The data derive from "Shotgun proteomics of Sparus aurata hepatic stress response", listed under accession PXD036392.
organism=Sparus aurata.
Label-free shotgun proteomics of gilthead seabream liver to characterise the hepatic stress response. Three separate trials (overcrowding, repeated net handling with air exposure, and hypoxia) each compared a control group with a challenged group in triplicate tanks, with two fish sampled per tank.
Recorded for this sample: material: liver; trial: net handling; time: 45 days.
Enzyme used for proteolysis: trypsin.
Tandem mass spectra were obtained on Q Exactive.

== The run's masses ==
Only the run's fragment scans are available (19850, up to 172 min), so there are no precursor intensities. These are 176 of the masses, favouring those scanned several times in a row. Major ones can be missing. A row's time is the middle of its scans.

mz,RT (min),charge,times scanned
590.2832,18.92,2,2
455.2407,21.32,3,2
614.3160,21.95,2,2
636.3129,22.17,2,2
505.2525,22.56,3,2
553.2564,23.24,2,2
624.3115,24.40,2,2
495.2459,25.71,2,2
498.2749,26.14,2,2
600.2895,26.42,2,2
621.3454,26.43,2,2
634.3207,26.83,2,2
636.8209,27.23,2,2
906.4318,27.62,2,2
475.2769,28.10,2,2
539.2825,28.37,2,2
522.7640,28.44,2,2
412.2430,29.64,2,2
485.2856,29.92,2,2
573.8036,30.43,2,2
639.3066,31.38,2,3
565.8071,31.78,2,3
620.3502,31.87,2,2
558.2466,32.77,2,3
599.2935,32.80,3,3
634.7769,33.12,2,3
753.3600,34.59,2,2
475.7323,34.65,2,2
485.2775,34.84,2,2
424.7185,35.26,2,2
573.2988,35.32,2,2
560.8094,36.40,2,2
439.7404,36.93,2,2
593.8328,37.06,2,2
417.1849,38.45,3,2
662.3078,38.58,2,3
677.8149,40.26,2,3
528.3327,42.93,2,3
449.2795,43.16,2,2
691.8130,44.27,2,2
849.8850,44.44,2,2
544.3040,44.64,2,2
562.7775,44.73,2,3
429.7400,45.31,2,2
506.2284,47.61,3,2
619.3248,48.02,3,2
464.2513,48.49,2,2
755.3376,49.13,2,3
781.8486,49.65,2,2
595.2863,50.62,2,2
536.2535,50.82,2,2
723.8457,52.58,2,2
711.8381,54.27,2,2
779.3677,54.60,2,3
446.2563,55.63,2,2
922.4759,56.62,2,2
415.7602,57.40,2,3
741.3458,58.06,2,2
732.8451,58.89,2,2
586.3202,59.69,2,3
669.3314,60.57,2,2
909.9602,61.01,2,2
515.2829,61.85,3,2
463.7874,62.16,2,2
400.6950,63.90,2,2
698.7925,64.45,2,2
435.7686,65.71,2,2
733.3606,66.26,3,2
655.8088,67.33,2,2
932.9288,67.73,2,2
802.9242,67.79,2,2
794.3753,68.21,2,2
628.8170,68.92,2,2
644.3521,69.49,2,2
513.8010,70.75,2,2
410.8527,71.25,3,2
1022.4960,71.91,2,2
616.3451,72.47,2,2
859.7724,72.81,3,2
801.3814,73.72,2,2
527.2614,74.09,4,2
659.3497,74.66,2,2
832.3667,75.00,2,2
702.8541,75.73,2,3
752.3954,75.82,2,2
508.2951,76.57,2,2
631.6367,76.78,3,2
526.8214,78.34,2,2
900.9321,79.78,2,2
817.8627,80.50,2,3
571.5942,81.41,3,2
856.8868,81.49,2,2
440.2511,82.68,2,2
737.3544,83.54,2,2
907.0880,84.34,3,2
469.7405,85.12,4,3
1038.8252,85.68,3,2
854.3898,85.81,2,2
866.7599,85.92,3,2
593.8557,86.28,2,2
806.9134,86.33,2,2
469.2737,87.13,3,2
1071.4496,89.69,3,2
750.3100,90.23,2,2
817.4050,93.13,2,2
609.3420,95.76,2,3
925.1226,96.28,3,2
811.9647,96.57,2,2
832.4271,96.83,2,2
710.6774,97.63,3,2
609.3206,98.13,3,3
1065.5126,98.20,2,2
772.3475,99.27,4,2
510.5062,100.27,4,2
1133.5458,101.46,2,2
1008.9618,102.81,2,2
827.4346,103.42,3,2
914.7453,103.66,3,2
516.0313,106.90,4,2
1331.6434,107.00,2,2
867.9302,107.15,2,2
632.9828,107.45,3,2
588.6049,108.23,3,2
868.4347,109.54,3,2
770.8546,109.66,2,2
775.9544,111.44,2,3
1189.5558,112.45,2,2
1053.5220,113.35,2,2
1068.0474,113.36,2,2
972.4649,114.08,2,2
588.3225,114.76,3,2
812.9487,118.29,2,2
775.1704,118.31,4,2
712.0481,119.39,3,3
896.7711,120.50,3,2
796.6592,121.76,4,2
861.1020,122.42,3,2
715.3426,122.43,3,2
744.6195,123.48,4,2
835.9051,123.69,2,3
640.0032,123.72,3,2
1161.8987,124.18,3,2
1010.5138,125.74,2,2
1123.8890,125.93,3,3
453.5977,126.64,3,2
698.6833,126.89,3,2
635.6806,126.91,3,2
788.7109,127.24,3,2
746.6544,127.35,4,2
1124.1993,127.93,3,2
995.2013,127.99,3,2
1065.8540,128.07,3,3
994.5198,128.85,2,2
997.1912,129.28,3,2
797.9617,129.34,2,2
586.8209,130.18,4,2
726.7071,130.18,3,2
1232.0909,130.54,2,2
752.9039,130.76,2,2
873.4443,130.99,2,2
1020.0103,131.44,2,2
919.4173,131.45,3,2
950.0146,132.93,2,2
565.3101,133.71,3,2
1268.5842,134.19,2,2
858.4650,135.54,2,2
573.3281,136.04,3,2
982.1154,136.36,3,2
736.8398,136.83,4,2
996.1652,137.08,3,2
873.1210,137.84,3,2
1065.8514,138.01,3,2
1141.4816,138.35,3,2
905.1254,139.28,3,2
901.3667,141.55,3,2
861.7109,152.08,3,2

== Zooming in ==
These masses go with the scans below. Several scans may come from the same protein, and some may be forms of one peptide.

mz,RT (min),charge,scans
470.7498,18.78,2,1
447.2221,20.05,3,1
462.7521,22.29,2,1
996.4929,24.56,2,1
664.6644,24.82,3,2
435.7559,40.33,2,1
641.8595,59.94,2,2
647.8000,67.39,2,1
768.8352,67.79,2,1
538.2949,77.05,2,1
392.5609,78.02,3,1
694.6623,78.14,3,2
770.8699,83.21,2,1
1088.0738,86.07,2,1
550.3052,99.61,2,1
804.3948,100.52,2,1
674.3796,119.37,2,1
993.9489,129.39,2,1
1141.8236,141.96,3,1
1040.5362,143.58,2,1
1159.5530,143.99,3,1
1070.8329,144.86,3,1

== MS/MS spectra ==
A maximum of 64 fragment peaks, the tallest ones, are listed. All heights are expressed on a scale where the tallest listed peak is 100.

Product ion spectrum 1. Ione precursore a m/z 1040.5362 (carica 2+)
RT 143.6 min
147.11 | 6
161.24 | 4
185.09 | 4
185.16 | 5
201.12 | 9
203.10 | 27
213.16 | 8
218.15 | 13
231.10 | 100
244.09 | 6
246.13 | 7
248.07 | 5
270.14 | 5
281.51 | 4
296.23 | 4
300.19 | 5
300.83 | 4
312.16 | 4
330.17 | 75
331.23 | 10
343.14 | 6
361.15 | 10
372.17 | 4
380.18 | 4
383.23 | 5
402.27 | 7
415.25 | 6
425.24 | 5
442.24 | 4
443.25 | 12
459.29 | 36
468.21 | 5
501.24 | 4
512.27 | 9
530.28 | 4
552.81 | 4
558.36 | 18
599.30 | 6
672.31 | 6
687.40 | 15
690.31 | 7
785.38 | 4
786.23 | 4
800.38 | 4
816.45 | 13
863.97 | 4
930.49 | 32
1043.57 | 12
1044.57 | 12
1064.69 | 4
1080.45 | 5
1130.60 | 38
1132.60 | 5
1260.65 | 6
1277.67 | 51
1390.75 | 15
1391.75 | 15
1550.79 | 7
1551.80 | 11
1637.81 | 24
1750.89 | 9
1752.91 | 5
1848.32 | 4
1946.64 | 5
Matched peaks: 147.11 [y(1)], 185.16 [int. VI-CO], 201.12 [y(2)-NH3], 203.10 [a(2)], 213.16 [int. VI], 218.15 [y(2)], 231.10 [b(2)], 244.09 [int. NE], 248.07 [int. SC(+57.02)], 300.19 [int. VIS], 312.16 [b(3)-H2O], 330.17 [b(3)], 331.23 [y(3)], 343.14 [int. ISC(+57.02)-H2O], 361.15 [int. ISC(+57.02)], 402.27 [y(4)], 415.25 [a(4)], 425.24 [b(4)-H2O], 443.25 [b(4)], 459.29 [y(5)], 512.27 [b(5)-H2O], 530.28 [b(5)], 558.36 [y(6)], 672.31 [b(6)-H2O], 687.40 [y(7)], 690.31 [b(6)], 785.38 [b(7)-H2O], 816.45 [y(8)], 930.49 [y(9)], 1043.57 [y(10)], 1044.57 [y(10) isotope], 1130.60 [y(11)], 1260.65 [y(12)-NH3], 1277.67 [y(12)], 1390.75 [y(13)], 1391.75 [y(13) isotope], 1550.79 [y(14)], 1551.80 [y(14) isotope], 1637.81 [y(15)], 1750.89 [y(16)]
Interpretation: TEVISC(+57.02)IFSLNEEVGALAK, 99%
From: Phenylalanine-4-hydroxylase (PAH, A0A671WT04)

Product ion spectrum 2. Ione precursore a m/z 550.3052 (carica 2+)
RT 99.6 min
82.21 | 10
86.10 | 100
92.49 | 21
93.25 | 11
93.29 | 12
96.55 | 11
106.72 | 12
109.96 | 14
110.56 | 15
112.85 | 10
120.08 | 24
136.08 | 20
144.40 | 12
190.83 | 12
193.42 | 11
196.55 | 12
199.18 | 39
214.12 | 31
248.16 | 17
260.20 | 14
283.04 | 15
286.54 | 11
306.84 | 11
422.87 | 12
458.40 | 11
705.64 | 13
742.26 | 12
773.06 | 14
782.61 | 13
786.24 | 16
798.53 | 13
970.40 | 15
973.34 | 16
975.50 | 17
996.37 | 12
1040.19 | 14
Matched peaks: no assignments
Interpretation: unassigned

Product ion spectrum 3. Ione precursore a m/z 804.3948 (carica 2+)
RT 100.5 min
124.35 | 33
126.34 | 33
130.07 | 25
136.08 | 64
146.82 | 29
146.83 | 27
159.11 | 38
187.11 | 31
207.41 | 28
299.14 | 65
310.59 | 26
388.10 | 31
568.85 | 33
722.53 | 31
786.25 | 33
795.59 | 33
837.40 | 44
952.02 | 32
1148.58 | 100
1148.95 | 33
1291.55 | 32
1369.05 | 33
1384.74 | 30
Matched peaks: 159.11 [a(2)], 187.11 [b(2)], 837.40 [y(6)], 1148.58 [y(9)]
Interpretation: SVSDAPITQFINC(+57.02)R, 60%
From: N-acetylglucosamine-6-phosphate deacetylase (AMDHD2, A0A671VQU3), if the peptide is right

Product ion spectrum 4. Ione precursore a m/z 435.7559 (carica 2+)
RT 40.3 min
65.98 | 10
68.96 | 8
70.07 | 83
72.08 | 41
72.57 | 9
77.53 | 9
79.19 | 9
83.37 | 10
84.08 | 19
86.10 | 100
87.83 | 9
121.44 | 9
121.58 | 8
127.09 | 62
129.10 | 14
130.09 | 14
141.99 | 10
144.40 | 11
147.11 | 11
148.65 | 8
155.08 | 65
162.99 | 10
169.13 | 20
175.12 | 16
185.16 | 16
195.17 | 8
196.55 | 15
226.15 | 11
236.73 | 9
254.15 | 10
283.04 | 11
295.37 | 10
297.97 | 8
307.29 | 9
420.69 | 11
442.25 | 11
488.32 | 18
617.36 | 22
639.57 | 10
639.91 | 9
Matched peaks: 70.07 [imm P], 72.08 [imm V], 86.10 [imm L/I], 127.09 [a(2)], 155.08 [b(2)], 175.12 [y(1)], 226.15 [a(3)], 254.15 [b(3)], 488.32 [y(4)], 617.36 [y(5)]
Interpretation: GPVEVTIR, 95%
From: GMP reductase (GMPR2, A0A671UPA9)

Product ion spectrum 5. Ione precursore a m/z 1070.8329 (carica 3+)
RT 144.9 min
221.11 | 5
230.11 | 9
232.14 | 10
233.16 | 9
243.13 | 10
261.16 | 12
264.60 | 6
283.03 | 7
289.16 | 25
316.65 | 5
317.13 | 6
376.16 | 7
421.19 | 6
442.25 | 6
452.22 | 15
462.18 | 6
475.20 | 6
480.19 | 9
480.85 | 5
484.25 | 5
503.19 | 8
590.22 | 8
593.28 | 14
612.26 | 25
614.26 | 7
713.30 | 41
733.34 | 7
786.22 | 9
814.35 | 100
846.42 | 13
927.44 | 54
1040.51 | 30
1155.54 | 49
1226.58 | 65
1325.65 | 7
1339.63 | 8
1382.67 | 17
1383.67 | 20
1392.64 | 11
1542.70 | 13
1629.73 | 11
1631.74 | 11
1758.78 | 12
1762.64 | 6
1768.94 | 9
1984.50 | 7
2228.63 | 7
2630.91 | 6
Matched peaks: 230.11 [int. TAG], 232.14 [y(2)], 233.16 [a(2)], 243.13 [int. LE], 261.16 [b(2)], 289.16 [y(3)], 317.13 [int. C(+57.02)GV], 421.19 [b(3)], 452.22 [y(4)], 480.19 [int. FC(+57.02)TA], 593.28 [b(5)], 612.26 [y(5)], 713.30 [y(6)], 814.35 [y(7)], 846.42 [b(8)], 927.44 [y(8)], 1040.51 [y(9)], 1155.54 [y(10)], 1226.58 [y(11)], 1325.65 [y(12)], 1339.63 [b(13)], 1382.67 [y(13)], 1383.67 [y(13) isotope], 1542.70 [y(14)], 1629.73 [y(15)], 1758.78 [y(16)]
Interpretation: IFC(+57.02)TAGPVSSATFLESC(+57.02)GVADLITTC(+57.02)YGGR, 99%
From: Glycerol-3-phosphate dehydrogenase [NAD(+)] (GPD1, A0A671W6R1)

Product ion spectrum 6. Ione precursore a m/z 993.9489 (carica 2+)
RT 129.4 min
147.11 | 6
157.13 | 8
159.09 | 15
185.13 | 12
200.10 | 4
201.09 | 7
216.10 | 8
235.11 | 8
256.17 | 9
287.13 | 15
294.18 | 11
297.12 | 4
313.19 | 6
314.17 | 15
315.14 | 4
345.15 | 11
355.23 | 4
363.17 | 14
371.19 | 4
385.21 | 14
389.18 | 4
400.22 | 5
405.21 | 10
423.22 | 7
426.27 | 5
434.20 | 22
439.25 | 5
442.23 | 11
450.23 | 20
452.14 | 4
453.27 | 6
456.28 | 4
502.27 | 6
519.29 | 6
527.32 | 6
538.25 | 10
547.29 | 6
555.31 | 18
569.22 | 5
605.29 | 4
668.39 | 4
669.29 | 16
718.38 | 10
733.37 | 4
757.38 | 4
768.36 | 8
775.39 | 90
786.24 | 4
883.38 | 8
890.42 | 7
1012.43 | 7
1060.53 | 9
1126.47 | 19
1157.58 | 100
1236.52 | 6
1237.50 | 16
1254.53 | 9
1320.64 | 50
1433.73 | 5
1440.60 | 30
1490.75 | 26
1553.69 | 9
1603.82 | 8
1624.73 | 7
Matched peaks: 147.11 [y(1)], 159.09 [imm W], 235.11 [b(2)], 287.13 [int. SQA], 294.18 [y(2)], 313.19 [int. QAL], 345.15 [b(3)-H2O], 363.17 [b(3)], 400.22 [int. SQAL], 405.21 [y(3)-H2O], 423.22 [y(3)], 434.20 [b(4)], 519.29 [a(5)], 538.25 [y(4)], 547.29 [b(5)], 669.29 [y(5)], 733.37 [b(6)], 768.36 [y(6)], 883.38 [y(7)], 1012.43 [y(8)], 1126.47 [y(9)], 1236.52 [y(10)-H2O], 1237.50 [y(10)-NH3], 1254.53 [y(10)], 1440.60 [y(11)], 1553.69 [y(12)], 1624.73 [y(13)]
Interpretation: FSQALWQNEDVMDEFK, 99%
From: Dehydrogenase/reductase (SDR family) member 4 (dhrs4, A0A671UR37)
Looks chimeric with: AIAELGIYPAVDPLDSTSR/2 at m/z 994.52, with 185.13 [b(2)], 256.17 [b(3)], 385.21 [b(4)], 450.23 [y(4)], 555.31 [b(6)], 668.39 [b(7)], 775.39 [y(7)], 890.42 [y(8)], 1060.53 [y(10)], 1157.58 [y(11)], 1320.64 [y(12)], 1433.73 [y(13)], 1490.75 [y(14)], 1603.82 [y(15)]

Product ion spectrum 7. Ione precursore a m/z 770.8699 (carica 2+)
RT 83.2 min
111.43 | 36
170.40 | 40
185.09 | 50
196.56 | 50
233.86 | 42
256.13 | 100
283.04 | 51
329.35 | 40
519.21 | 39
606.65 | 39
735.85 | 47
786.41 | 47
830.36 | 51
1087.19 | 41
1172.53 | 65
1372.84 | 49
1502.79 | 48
Matched peaks: 185.09 [b(2)], 256.13 [b(3)], 830.36 [y(6)], 1172.53 [y(9)]
Interpretation: SPAIDNLAYEYER, 90%
From: Tumor necrosis factor receptor type 1-associated DEATH domain protein (TRADD, A0A2R2YUP0)

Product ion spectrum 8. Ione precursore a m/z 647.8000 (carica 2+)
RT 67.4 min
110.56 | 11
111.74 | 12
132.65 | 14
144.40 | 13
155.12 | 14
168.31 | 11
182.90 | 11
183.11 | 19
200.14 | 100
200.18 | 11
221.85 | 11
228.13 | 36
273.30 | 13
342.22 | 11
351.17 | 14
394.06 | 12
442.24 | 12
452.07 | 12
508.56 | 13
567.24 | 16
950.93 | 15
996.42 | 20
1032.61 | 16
Matched peaks: 200.14 [a(2)], 228.13 [b(2)], 351.17 [y(3)], 567.24 [y(5)], 996.42 [y(9)]
Interpretation: NLADSINSEM(+15.99)GK, 90%
From: Phenylalanine-4-hydroxylase (PAH, A0A671WT04)

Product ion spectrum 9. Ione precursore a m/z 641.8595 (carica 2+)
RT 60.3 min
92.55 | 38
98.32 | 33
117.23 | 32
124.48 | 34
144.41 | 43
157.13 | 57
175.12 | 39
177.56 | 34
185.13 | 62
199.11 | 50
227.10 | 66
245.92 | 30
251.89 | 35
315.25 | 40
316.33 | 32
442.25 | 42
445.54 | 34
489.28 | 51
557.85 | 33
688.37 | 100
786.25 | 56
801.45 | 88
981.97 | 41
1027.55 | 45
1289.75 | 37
Matched peaks: 157.13 [a(2)], 175.12 [y(1)], 185.13 [b(2)], 489.28 [y(4)], 688.37 [y(6)], 801.45 [y(7)], 1027.55 [y(9)]
Interpretation: ALAPELAQSNIR, 99%
From: Dehydrogenase/reductase (SDR family) member 4 (dhrs4, A0A671UR37)

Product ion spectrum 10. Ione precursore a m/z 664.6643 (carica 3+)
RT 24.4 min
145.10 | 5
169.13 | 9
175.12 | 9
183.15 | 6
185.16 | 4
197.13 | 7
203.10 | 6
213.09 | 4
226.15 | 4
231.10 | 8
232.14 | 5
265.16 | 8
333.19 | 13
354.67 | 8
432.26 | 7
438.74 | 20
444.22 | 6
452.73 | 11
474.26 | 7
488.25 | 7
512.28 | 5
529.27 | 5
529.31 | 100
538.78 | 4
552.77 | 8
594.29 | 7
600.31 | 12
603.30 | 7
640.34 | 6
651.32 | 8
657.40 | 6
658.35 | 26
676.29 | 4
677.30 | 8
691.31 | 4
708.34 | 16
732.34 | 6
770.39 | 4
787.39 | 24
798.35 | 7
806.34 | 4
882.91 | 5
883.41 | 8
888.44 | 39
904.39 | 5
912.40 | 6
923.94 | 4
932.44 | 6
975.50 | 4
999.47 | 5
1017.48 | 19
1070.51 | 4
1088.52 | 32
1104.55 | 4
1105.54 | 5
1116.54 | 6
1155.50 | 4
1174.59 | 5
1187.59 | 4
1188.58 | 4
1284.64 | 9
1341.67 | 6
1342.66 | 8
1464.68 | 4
Matched peaks: 169.13 [int. PV-CO], 175.12 [y(1)], 197.13 [int. PV], 203.10 [int. ET-CO], 213.09 [int. ET-H2O], 231.10 [int. ET], 232.14 [y(2)], 265.16 [y(5)++], 333.19 [y(3)], 354.67 [b(7)++], 432.26 [y(4)], 444.22 [b(9)-NH3++], 452.73 [b(9)++], 488.25 [b(10)++], 512.28 [y(5)-NH3], 529.31 [y(5)], 552.77 [b(11)++], 603.30 [b(12)++], 640.34 [y(6)-H2O], 651.32 [b(6)], 658.35 [y(6)], 691.31 [b(7)-NH3], 708.34 [b(7)], 732.34 [b(14)++], 787.39 [y(7)], 882.91 [y(17)++], 883.41 [y(17)++ isotope], 888.44 [y(8)], 923.94 [y(18)-NH3++], 932.44 [y(18)++], 975.50 [b(10)], 999.47 [y(9)-H2O], 1017.48 [y(9)], 1070.51 [y(10)-H2O], 1088.52 [y(10)], 1104.55 [b(11)], 1105.54 [b(11) isotope], 1187.59 [y(11)], 1188.58 [y(11) isotope], 1284.64 [y(12)], 1341.67 [y(13)], 1342.66 [y(13) isotope]
Interpretation: KVN(+0.98)GNHGPVAETEEPVTGR, 80%; alternatively KVNGN(+0.98)HGPVAETEEPVTGR, 15%
Localization is not certain.
From: Phenylalanine-4-hydroxylase (PAH, A0A671WT04)

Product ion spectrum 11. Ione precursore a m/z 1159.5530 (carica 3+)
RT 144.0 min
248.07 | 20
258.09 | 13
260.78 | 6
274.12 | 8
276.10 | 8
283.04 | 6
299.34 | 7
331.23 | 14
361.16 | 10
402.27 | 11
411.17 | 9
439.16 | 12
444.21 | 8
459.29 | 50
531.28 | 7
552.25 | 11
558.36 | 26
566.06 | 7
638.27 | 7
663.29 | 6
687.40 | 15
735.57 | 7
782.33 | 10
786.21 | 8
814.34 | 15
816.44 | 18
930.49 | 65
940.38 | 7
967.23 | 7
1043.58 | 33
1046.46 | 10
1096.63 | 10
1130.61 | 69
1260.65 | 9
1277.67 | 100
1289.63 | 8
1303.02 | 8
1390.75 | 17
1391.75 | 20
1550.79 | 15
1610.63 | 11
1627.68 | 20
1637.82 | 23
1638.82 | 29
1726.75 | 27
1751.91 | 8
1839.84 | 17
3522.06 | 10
Relative to scan 1, the neutral mass is about 1396.58 Da heavier. Recurring here: scan 1's y(8), y(9), y(10), y(11), y(12), y(13), y(14) and y(15). Moved by the same mass: scan 1's b(2) to 1627.68 (b(14) here), b(3) to 1726.75 (b(15) here), b(4) to 1839.84 (b(16) here).
Matched peaks: 248.07 [int. SC(+57.02)], 258.09 [b(3)-H2O], 274.12 [int. C(+57.02)I], 276.10 [b(3)], 331.23 [y(3)], 361.16 [int. ISC(+57.02)], 402.27 [y(4)], 411.17 [a(4)], 439.16 [b(4)], 459.29 [y(5)], 552.25 [b(5)], 558.36 [y(6)], 663.29 [b(6)-H2O], 687.40 [y(7)], 814.34 [b(14)++], 816.44 [y(8)], 930.49 [y(9)], 1043.58 [y(10)], 1130.61 [y(11)], 1260.65 [y(12)-NH3], 1277.67 [y(12)], 1390.75 [y(13)], 1391.75 [y(13) isotope], 1550.79 [y(14)], 1627.68 [b(14)], 1637.82 [y(15)], 1638.82 [y(15) isotope], 1726.75 [b(15)], 1839.84 [b(16)]
Interpretation: GSMYLEEETDNKTEVISC(+57.02)IFSLNEEVGALAK, 99%
From: Phenylalanine-4-hydroxylase (PAH, A0A671WT04)

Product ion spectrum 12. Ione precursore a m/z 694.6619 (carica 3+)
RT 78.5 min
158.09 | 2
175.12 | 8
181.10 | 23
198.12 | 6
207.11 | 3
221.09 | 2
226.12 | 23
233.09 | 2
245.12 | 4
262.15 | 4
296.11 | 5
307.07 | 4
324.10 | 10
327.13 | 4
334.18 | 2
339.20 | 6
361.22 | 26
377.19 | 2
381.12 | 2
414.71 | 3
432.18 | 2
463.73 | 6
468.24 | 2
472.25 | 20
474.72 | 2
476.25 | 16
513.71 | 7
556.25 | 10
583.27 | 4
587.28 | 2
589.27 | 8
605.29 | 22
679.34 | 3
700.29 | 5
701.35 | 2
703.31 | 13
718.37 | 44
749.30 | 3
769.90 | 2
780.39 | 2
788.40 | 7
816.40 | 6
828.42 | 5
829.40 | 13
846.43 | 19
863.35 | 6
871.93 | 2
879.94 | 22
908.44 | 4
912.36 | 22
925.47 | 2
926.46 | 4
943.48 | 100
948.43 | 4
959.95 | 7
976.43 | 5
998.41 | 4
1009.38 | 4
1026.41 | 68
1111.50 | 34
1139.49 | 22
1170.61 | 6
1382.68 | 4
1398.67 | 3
Matched peaks: 158.09 [y(1)-NH3], 175.12 [y(1)], 198.12 [int. PQ-CO], 221.09 [int. GY], 226.12 [int. PQ], 245.12 [y(2)-NH3], 262.15 [y(2)], 296.11 [a(2)], 324.10 [b(2)], 327.13 [int. PDN], 339.20 [int. IPQ], 361.22 [y(3)], 377.19 [int. GYR], 381.12 [b(3)], 414.71 [y(7)-H2O++], 463.73 [y(8)-NH3++], 468.24 [int. PQLE], 472.25 [y(8)++], 476.25 [y(4)], 513.71 [b(8)++], 583.27 [int. PQLED], 587.28 [y(5)-H2O], 605.29 [y(5)], 700.29 [b(5)], 701.35 [y(6)-NH3], 718.37 [y(6)], 769.90 [y(13)++], 828.42 [y(7)-H2O], 829.40 [y(7)-NH3], 846.43 [y(7)], 879.94 [y(15)++], 912.36 [b(7)], 925.47 [y(8)-H2O], 926.46 [y(8)-NH3], 943.48 [y(8)], 959.95 [y(16)++], 998.41 [a(8)], 1009.38 [b(8)-NH3], 1026.41 [b(8)], 1111.50 [a(9)], 1139.49 [b(9)], 1170.61 [y(10)], 1382.68 [y(12)]
Interpretation: YC(+57.02)GYRPDNIPQLEDVSR, 99%
From: Phenylalanine-4-hydroxylase (PAH, A0A671WT04)

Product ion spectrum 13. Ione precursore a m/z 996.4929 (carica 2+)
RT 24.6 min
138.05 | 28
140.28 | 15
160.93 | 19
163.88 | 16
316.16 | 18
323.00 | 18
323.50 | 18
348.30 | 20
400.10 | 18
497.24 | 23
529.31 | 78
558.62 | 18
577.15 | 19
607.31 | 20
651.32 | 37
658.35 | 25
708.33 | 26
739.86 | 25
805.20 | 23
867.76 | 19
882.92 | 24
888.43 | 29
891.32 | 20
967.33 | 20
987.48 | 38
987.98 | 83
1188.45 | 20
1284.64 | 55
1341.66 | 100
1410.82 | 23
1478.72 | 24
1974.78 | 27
Matched peaks: 316.16 [y(3)-NH3], 497.24 [b(5)-NH3], 529.31 [y(5)], 651.32 [b(6)], 658.35 [y(6)], 708.33 [b(7)], 739.86 [y(14)++], 882.92 [y(17)++], 888.43 [y(8)], 987.48 [prec-H2O++], 987.98 [prec-NH3++], 1284.64 [y(12)], 1341.66 [y(13)], 1478.72 [y(14)]
Interpretation: KVN(+0.98)GNHGPVAETEEPVTGR, 70%; alternatively KVNGN(+0.98)HGPVAETEEPVTGR, 15%
Localization is not certain.
From: Phenylalanine-4-hydroxylase (PAH, A0A671WT04)

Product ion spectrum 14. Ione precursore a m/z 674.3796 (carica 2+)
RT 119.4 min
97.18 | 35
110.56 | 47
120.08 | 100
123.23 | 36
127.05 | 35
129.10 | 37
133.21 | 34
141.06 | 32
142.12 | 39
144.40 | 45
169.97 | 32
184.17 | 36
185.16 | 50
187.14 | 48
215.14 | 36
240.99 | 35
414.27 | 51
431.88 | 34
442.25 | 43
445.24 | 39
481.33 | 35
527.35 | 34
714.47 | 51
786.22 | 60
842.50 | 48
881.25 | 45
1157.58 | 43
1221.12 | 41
Matched peaks: 120.08 [imm F], 129.10 [y(1)-H2O], 187.14 [a(2)], 215.14 [b(2)], 414.27 [y(4)], 527.35 [y(5)], 842.50 [y(8)]
Interpretation: LTSGFSLDLGPLK, 90%
From: Synaptophysin-like 2a (sypl2a, A0A671UBG5)

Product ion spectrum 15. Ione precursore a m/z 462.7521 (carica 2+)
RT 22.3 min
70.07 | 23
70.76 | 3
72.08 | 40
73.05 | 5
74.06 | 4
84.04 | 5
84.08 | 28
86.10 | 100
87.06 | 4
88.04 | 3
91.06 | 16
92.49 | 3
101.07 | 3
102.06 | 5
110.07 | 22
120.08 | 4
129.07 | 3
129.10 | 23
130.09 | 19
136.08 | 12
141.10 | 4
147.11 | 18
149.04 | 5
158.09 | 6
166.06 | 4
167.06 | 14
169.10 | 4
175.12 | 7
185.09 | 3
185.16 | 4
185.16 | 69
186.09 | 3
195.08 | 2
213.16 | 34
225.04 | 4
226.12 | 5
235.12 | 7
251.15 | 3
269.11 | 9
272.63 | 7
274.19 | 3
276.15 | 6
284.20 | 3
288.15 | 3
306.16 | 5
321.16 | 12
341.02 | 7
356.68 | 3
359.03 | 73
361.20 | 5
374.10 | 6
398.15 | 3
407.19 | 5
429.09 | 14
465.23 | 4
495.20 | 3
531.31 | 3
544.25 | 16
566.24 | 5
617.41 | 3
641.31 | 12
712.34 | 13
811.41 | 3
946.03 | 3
Matched peaks: 70.07 [imm P], 72.08 [imm V], 84.04 [imm E-H2O], 84.08 [imm K-NH3], 86.10 [imm L/I], 102.06 [imm E], 110.07 [imm H], 129.10 [y(1)-H2O], 130.09 [y(1)-NH3], 141.10 [int. AP-CO], 147.11 [y(1)], 169.10 [int. AP], 185.16 [a(2)], 213.16 [b(2)], 235.12 [int. PH], 269.11 [int. HM], 272.63 [y(4)++], 276.15 [y(2)], 284.20 [b(3)], 306.16 [int. APH], 321.16 [y(5)++], 356.68 [y(6)++], 398.15 [int. HME], 407.19 [y(3)], 495.20 [int. PHME], 544.25 [y(4)], 641.31 [y(5)], 712.34 [y(6)], 811.41 [y(7)]
Interpretation: LVAPHMEK, 99%
From: Dehydrogenase/reductase (SDR family) member 4 (dhrs4, A0A671UR37)

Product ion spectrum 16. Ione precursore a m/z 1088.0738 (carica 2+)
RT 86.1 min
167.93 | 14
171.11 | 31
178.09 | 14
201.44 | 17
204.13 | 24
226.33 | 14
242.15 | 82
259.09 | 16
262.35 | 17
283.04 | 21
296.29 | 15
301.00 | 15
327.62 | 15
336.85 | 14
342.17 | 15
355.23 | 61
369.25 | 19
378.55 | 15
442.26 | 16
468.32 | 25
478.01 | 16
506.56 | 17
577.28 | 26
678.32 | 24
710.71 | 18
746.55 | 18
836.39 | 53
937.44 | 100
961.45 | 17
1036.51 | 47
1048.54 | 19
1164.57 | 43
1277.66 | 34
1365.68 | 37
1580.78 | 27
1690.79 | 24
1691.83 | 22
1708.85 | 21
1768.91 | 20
Matched peaks: 171.11 [b(2)], 204.13 [y(2)], 242.15 [b(3)], 355.23 [b(4)], 468.32 [b(5)], 577.28 [y(5)], 678.32 [y(6)], 836.39 [y(8)], 937.44 [y(9)], 1036.51 [y(10)], 1164.57 [y(11)], 1277.66 [y(12)], 1690.79 [y(16)-NH3]
Interpretation: AVALLQSQSIQVTGTTC(+57.02)NVGK, 99%
From: Dehydrogenase/reductase (SDR family) member 4 (dhrs4, A0A671UR37)

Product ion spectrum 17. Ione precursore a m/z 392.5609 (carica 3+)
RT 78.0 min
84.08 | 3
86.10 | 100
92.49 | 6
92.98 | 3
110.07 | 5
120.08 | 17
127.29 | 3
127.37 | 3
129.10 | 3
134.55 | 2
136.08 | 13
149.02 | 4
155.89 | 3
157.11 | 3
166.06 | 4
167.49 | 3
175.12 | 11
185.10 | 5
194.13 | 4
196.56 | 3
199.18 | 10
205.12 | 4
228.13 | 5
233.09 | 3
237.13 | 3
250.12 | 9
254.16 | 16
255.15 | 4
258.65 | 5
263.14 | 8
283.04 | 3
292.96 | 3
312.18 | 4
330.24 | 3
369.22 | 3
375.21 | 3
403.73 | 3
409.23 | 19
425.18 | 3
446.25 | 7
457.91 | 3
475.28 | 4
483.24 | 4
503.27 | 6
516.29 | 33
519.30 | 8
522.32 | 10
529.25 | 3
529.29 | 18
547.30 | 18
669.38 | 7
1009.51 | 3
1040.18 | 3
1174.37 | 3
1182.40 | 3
Matched peaks: 86.10 [imm L/I], 120.08 [imm F], 254.16 [int. PR], 258.65 [y(4)++], 263.14 [y(2)], 375.21 [b(3)], 446.25 [b(4)], 516.29 [y(4)], 519.30 [a(5)], 529.29 [b(5)-H2O], 547.30 [b(5)]
Interpretation: RFAATIPRPF, 99%
From: Phenylalanine-4-hydroxylase (PAH, A0A671WT04)

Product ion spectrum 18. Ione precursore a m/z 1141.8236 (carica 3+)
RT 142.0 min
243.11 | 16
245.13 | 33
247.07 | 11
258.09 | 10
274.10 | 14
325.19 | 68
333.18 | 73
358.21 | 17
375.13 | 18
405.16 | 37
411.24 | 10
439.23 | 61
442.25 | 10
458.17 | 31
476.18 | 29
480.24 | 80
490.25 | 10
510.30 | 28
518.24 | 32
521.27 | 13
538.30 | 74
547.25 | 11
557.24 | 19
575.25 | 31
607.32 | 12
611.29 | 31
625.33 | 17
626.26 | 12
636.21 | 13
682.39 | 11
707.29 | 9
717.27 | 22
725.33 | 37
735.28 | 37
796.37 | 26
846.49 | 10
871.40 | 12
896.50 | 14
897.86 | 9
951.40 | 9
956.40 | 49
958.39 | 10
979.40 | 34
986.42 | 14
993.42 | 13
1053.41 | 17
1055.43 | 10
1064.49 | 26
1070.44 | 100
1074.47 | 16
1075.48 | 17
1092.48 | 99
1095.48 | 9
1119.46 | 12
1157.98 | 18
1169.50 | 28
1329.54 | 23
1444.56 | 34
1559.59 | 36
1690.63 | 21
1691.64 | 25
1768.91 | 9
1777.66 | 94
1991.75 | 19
Matched peaks: no assignments
Interpretation: no peptide assigned

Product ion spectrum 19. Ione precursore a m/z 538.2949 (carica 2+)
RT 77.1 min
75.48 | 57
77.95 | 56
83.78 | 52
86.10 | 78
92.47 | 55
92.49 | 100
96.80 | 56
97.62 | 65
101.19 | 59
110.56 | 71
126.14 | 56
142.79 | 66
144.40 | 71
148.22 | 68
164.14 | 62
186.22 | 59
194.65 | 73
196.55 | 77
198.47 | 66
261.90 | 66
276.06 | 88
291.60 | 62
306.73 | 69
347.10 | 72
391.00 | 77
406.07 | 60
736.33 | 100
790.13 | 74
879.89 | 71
Matched peaks: 86.10 [imm L/I], 276.06 [b(2)], 347.10 [b(3)]
Interpretation: C(+57.02)DAVGISLIK, 60%
From: Glycerol-3-phosphate dehydrogenase [NAD(+)] (GPD1, A0A671W6R1), if the peptide is right

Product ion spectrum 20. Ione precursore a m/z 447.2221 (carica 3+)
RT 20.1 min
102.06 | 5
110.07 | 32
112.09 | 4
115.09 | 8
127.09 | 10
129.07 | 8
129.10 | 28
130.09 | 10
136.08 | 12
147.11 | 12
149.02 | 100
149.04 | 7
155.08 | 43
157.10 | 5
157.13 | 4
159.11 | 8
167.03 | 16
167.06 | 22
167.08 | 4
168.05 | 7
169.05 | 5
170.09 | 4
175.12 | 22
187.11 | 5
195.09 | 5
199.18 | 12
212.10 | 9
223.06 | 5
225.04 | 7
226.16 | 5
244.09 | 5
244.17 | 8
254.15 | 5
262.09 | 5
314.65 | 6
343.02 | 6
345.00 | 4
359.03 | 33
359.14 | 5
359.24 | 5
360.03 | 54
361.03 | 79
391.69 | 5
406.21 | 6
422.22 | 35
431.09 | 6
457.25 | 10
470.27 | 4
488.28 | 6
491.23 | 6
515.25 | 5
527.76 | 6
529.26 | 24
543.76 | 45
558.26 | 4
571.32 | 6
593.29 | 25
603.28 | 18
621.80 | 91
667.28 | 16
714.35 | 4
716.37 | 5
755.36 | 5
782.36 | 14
Matched peaks: 112.09 [imm R-NH3], 127.09 [a(2)], 155.08 [b(2)], 175.12 [y(1)], 226.16 [a(3)], 244.09 [int. GAD], 254.15 [b(3)], 406.21 [b(9)++], 422.22 [y(7)++], 515.25 [y(9)++], 529.26 [y(4)], 543.76 [y(10)++], 593.29 [y(11)++], 621.80 [y(12)++], 755.36 [y(6)-NH3]
Interpretation: PGVGADASRPPC(+57.02)R, 99%
From: Arginyl-tRNA--protein transferase 1 (ATE1, A0A671WXU5)

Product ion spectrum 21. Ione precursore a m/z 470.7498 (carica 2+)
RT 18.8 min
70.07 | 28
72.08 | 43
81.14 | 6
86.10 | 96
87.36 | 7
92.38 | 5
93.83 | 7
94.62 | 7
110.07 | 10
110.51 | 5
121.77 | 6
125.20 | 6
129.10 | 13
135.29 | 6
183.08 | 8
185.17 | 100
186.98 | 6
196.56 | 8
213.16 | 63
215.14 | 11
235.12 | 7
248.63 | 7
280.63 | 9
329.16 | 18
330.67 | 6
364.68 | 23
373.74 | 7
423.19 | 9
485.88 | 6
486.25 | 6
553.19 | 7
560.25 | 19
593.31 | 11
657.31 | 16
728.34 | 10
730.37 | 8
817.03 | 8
Compared with scan 15, this peptide measures about 16.00 Da heavier. Recurring here: scan 15's b(2). Moved by the same mass, divided by the ion's charge: that scan's y(3) to 423.19, y(4) to 560.25, y(4)++ to 280.63, y(5) to 657.31, y(5)++ to 329.16.
Matched peaks: 70.07 [imm P], 72.08 [imm V], 86.10 [imm L/I], 110.07 [imm H], 129.10 [y(1)-H2O], 185.17 [a(2)], 213.16 [b(2)], 235.12 [int. PH], 248.63 [y(4)-CH4SO++], 280.63 [y(4)++], 329.16 [y(5)++], 364.68 [y(6)++], 423.19 [y(3)], 560.25 [y(4)], 593.31 [y(5)-CH4SO], 657.31 [y(5)], 728.34 [y(6)]
Interpretation: LVAPHM(+15.99)EK, 99%
From: Dehydrogenase/reductase (SDR family) member 4 (dhrs4, A0A671UR37)

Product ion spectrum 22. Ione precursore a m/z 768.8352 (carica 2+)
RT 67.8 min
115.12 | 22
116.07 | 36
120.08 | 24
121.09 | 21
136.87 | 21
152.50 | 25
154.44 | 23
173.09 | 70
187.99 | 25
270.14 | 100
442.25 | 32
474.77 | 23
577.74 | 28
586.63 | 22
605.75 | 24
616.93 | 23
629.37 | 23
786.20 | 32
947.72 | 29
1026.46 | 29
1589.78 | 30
Matched peaks: 116.07 [y(1)], 173.09 [y(2)], 270.14 [y(3)]
Interpretation: DPNPPATMEEGGAPGP, 60%
From: Synaptophysin-like 2a (sypl2a, A0A671UBG5), if the peptide is right

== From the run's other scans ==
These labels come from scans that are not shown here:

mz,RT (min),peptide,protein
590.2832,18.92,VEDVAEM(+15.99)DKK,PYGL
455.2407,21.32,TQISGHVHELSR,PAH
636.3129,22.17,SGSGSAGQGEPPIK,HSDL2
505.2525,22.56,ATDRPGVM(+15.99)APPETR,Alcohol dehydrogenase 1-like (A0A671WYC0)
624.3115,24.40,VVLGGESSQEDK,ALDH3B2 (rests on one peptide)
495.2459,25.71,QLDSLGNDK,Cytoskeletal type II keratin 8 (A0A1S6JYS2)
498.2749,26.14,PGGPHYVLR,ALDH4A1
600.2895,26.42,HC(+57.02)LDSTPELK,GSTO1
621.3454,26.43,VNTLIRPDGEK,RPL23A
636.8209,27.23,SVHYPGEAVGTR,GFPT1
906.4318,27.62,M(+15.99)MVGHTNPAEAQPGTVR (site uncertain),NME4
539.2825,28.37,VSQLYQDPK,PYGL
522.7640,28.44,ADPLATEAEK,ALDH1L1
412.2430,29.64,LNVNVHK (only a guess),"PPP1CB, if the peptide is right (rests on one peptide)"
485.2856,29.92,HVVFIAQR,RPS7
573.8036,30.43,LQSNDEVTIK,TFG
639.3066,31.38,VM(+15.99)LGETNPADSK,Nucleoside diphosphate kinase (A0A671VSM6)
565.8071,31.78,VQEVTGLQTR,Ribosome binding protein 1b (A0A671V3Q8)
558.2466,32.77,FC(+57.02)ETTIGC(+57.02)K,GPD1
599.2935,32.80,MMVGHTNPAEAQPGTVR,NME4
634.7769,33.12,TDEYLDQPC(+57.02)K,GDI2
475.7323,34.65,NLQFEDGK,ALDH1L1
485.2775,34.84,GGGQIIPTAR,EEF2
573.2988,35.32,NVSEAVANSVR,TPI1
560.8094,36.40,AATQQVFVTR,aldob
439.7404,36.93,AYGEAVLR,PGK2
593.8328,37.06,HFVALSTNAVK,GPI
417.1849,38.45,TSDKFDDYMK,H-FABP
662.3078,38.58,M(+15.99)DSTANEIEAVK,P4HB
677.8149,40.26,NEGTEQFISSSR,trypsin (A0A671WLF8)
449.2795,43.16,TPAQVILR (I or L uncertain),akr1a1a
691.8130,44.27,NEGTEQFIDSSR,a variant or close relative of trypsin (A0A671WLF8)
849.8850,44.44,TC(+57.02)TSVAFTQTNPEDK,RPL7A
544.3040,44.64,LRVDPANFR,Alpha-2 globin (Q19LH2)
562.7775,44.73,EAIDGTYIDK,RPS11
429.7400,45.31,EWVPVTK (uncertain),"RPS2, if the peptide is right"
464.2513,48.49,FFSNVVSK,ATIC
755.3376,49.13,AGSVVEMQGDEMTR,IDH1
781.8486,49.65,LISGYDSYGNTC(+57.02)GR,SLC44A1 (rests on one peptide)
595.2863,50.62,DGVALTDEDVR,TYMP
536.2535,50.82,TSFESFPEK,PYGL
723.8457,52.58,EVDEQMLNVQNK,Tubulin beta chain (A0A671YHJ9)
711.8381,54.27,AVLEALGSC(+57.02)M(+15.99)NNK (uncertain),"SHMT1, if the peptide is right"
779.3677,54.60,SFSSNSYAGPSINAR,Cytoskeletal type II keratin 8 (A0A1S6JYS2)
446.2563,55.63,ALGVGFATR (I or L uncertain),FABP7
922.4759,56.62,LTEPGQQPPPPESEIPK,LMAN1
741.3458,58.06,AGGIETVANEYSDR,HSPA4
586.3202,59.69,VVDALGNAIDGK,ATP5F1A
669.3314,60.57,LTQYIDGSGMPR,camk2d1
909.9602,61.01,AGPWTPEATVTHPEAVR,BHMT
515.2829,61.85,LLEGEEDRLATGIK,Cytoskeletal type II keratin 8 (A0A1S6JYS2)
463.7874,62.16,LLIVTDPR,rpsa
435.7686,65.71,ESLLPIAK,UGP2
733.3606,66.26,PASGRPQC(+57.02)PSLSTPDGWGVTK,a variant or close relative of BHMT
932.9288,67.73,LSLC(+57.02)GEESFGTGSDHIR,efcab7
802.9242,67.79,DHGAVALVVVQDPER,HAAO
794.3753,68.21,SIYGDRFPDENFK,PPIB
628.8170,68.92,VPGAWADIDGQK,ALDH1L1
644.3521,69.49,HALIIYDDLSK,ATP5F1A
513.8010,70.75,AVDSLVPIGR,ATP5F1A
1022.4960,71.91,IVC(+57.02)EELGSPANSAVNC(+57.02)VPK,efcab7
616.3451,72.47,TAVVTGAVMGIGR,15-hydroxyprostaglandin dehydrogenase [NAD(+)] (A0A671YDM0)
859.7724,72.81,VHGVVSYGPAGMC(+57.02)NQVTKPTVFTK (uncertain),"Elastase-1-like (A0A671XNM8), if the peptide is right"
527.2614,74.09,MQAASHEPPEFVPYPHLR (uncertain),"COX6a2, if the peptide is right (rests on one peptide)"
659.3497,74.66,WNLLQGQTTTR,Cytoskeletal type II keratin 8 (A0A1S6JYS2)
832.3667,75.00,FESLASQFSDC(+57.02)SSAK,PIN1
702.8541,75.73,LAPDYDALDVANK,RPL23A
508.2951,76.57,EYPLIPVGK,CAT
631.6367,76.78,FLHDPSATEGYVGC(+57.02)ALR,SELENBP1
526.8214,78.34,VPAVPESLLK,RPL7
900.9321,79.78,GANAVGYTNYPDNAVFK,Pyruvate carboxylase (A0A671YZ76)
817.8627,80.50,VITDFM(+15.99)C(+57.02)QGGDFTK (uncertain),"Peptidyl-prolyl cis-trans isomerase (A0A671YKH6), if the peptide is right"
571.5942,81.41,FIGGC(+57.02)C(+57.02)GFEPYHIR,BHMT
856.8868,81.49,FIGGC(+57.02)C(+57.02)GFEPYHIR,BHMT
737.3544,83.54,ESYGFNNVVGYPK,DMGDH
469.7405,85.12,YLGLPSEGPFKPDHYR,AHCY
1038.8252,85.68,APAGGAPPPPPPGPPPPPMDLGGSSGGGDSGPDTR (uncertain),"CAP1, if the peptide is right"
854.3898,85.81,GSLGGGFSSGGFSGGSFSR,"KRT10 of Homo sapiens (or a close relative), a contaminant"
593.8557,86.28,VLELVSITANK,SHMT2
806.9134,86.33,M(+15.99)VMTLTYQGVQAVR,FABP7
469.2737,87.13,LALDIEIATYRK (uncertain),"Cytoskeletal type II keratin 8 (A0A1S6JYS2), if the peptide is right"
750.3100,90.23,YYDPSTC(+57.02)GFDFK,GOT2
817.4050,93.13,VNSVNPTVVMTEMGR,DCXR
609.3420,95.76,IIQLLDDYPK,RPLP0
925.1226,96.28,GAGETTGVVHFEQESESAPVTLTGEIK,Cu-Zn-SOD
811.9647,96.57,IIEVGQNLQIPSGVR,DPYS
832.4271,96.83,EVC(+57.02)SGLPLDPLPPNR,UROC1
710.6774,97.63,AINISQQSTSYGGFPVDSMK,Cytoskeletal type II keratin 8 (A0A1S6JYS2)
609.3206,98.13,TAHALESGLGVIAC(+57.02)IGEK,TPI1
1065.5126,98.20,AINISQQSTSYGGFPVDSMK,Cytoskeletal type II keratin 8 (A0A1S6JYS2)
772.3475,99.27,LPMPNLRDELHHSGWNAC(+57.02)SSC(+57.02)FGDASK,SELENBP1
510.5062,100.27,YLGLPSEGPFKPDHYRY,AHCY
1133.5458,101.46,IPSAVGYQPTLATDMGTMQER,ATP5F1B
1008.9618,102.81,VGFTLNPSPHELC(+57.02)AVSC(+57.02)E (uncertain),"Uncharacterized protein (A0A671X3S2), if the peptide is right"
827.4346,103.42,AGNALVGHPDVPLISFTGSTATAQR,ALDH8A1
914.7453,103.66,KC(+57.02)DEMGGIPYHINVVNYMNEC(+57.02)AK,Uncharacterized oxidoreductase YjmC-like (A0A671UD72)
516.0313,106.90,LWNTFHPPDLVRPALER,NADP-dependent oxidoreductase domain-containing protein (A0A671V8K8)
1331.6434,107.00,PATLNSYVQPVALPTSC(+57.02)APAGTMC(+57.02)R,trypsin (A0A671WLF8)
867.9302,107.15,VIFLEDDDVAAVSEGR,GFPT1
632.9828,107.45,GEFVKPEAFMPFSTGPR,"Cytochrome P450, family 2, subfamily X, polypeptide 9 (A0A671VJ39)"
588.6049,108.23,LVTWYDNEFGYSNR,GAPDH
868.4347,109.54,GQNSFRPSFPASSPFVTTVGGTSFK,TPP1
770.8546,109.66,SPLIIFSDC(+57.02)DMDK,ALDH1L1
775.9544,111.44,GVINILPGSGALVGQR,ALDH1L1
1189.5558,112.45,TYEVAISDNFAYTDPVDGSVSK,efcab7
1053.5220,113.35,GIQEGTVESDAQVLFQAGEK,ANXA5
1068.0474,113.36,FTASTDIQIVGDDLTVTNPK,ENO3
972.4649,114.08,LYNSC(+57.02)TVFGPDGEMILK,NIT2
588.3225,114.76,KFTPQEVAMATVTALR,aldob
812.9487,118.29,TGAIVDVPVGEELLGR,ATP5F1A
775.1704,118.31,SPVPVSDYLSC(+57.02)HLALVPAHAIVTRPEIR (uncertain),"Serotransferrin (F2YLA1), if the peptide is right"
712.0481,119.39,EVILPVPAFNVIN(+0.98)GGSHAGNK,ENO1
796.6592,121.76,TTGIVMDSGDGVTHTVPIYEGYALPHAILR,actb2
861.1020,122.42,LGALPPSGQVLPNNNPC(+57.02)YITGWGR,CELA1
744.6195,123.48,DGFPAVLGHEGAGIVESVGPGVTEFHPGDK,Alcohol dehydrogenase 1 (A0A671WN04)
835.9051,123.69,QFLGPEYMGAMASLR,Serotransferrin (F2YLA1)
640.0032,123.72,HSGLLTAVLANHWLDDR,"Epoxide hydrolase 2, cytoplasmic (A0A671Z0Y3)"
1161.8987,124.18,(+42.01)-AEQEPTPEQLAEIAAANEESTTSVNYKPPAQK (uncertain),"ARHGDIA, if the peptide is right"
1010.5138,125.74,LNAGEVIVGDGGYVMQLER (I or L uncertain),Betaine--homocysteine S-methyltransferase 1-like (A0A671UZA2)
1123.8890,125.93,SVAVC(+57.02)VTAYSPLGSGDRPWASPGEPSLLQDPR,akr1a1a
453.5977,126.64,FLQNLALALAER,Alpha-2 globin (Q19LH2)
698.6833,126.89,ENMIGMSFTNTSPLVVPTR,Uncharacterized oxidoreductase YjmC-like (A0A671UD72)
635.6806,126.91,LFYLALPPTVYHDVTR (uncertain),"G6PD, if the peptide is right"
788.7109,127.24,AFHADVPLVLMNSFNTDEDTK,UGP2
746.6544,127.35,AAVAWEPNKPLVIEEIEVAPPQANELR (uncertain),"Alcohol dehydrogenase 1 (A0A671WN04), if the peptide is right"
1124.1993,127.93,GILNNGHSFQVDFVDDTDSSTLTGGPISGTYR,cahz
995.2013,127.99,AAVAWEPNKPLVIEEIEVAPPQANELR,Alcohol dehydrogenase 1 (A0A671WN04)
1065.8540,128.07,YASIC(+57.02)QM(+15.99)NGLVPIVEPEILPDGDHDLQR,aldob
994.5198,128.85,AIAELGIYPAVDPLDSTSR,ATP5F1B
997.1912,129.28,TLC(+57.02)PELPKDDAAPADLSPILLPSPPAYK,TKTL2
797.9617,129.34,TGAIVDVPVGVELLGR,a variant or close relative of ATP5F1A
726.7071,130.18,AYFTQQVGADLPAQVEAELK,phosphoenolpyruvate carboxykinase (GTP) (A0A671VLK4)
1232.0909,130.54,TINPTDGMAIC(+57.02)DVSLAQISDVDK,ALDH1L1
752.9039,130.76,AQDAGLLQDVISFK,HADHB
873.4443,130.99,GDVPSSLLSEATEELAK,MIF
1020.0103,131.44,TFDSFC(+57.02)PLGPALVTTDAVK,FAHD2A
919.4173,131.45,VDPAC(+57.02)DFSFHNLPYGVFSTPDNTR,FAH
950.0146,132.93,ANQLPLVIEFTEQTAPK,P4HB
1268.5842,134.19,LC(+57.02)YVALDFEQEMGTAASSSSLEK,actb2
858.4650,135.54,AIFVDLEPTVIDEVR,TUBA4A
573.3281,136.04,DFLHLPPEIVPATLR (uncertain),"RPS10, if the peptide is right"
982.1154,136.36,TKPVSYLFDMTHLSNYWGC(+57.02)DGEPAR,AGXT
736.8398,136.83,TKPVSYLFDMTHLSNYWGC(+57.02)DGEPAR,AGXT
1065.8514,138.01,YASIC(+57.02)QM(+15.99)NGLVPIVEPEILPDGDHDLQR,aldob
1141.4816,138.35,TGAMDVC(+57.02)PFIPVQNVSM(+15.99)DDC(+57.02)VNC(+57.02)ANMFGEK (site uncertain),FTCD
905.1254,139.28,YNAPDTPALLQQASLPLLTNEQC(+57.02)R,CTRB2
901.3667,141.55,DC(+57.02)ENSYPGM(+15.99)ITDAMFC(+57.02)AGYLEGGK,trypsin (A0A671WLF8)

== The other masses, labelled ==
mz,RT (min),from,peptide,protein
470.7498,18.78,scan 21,LVAPHM(+15.99)EK,dhrs4
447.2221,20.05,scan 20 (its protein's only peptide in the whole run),PGVGADASRPPC(+57.02)R,ATE1 (rests on one peptide)
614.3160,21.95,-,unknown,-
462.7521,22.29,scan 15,LVAPHMEK,dhrs4
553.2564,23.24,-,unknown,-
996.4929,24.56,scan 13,KVN(+0.98)GNHGPVAETEEPVTGR (site uncertain),PAH
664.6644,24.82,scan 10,KVN(+0.98)GNHGPVAETEEPVTGR (site uncertain),PAH
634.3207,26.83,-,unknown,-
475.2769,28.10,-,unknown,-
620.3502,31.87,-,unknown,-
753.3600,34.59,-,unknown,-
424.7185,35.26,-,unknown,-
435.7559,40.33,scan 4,GPVEVTIR,GMPR2
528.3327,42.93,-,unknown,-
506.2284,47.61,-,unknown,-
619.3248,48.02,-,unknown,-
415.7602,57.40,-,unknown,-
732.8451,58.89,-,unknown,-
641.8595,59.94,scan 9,ALAPELAQSNIR,dhrs4
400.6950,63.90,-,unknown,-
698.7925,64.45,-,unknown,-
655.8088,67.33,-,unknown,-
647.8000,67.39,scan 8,NLADSINSEM(+15.99)GK,PAH
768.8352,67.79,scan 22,DPNPPATMEEGGAPGP (uncertain),"sypl2a, if the peptide is right"
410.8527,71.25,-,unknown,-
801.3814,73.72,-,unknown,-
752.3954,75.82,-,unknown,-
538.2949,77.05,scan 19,C(+57.02)DAVGISLIK (uncertain),"GPD1, if the peptide is right"
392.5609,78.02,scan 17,RFAATIPRPF,PAH
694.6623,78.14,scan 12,YC(+57.02)GYRPDNIPQLEDVSR,PAH
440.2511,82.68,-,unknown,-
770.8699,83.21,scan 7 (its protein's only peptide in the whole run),SPAIDNLAYEYER,TRADD (rests on one peptide)
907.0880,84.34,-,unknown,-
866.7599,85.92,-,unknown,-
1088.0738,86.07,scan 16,AVALLQSQSIQVTGTTC(+57.02)NVGK,dhrs4
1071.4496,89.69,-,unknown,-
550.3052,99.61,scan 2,unknown,-
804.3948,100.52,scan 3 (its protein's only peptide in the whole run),SVSDAPITQFINC(+57.02)R (uncertain),"AMDHD2, if the peptide is right (rests on one peptide)"
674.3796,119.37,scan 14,LTSGFSLDLGPLK,sypl2a
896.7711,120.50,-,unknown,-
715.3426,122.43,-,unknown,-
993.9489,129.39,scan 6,FSQALWQNEDVMDEFK,dhrs4
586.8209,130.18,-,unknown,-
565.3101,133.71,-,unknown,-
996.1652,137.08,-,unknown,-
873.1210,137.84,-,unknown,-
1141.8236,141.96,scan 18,unknown,-
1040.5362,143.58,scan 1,TEVISC(+57.02)IFSLNEEVGALAK,PAH
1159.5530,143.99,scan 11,GSMYLEEETDNKTEVISC(+57.02)IFSLNEEVGALAK,PAH
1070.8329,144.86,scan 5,IFC(+57.02)TAGPVSSATFLESC(+57.02)GVADLITTC(+57.02)YGGR,GPD1
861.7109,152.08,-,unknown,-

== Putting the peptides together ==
- Scans 1, 8, 10, 11, 12, 13 and 17: 6 peptides of Phenylalanine-4-hydroxylase (PAH, A0A671WT04). These scans cover residues 7-25, 29-59, 225-241, 410-419 and 441-452 of its 467 residues.
- Scans 6, 9, 15, 16 and 21: 4 peptides of Dehydrogenase/reductase (SDR family) member 4 (dhrs4, A0A671UR37). These scans cover residues 72-92, 164-171, 208-219 and 232-247 of its 291 residues.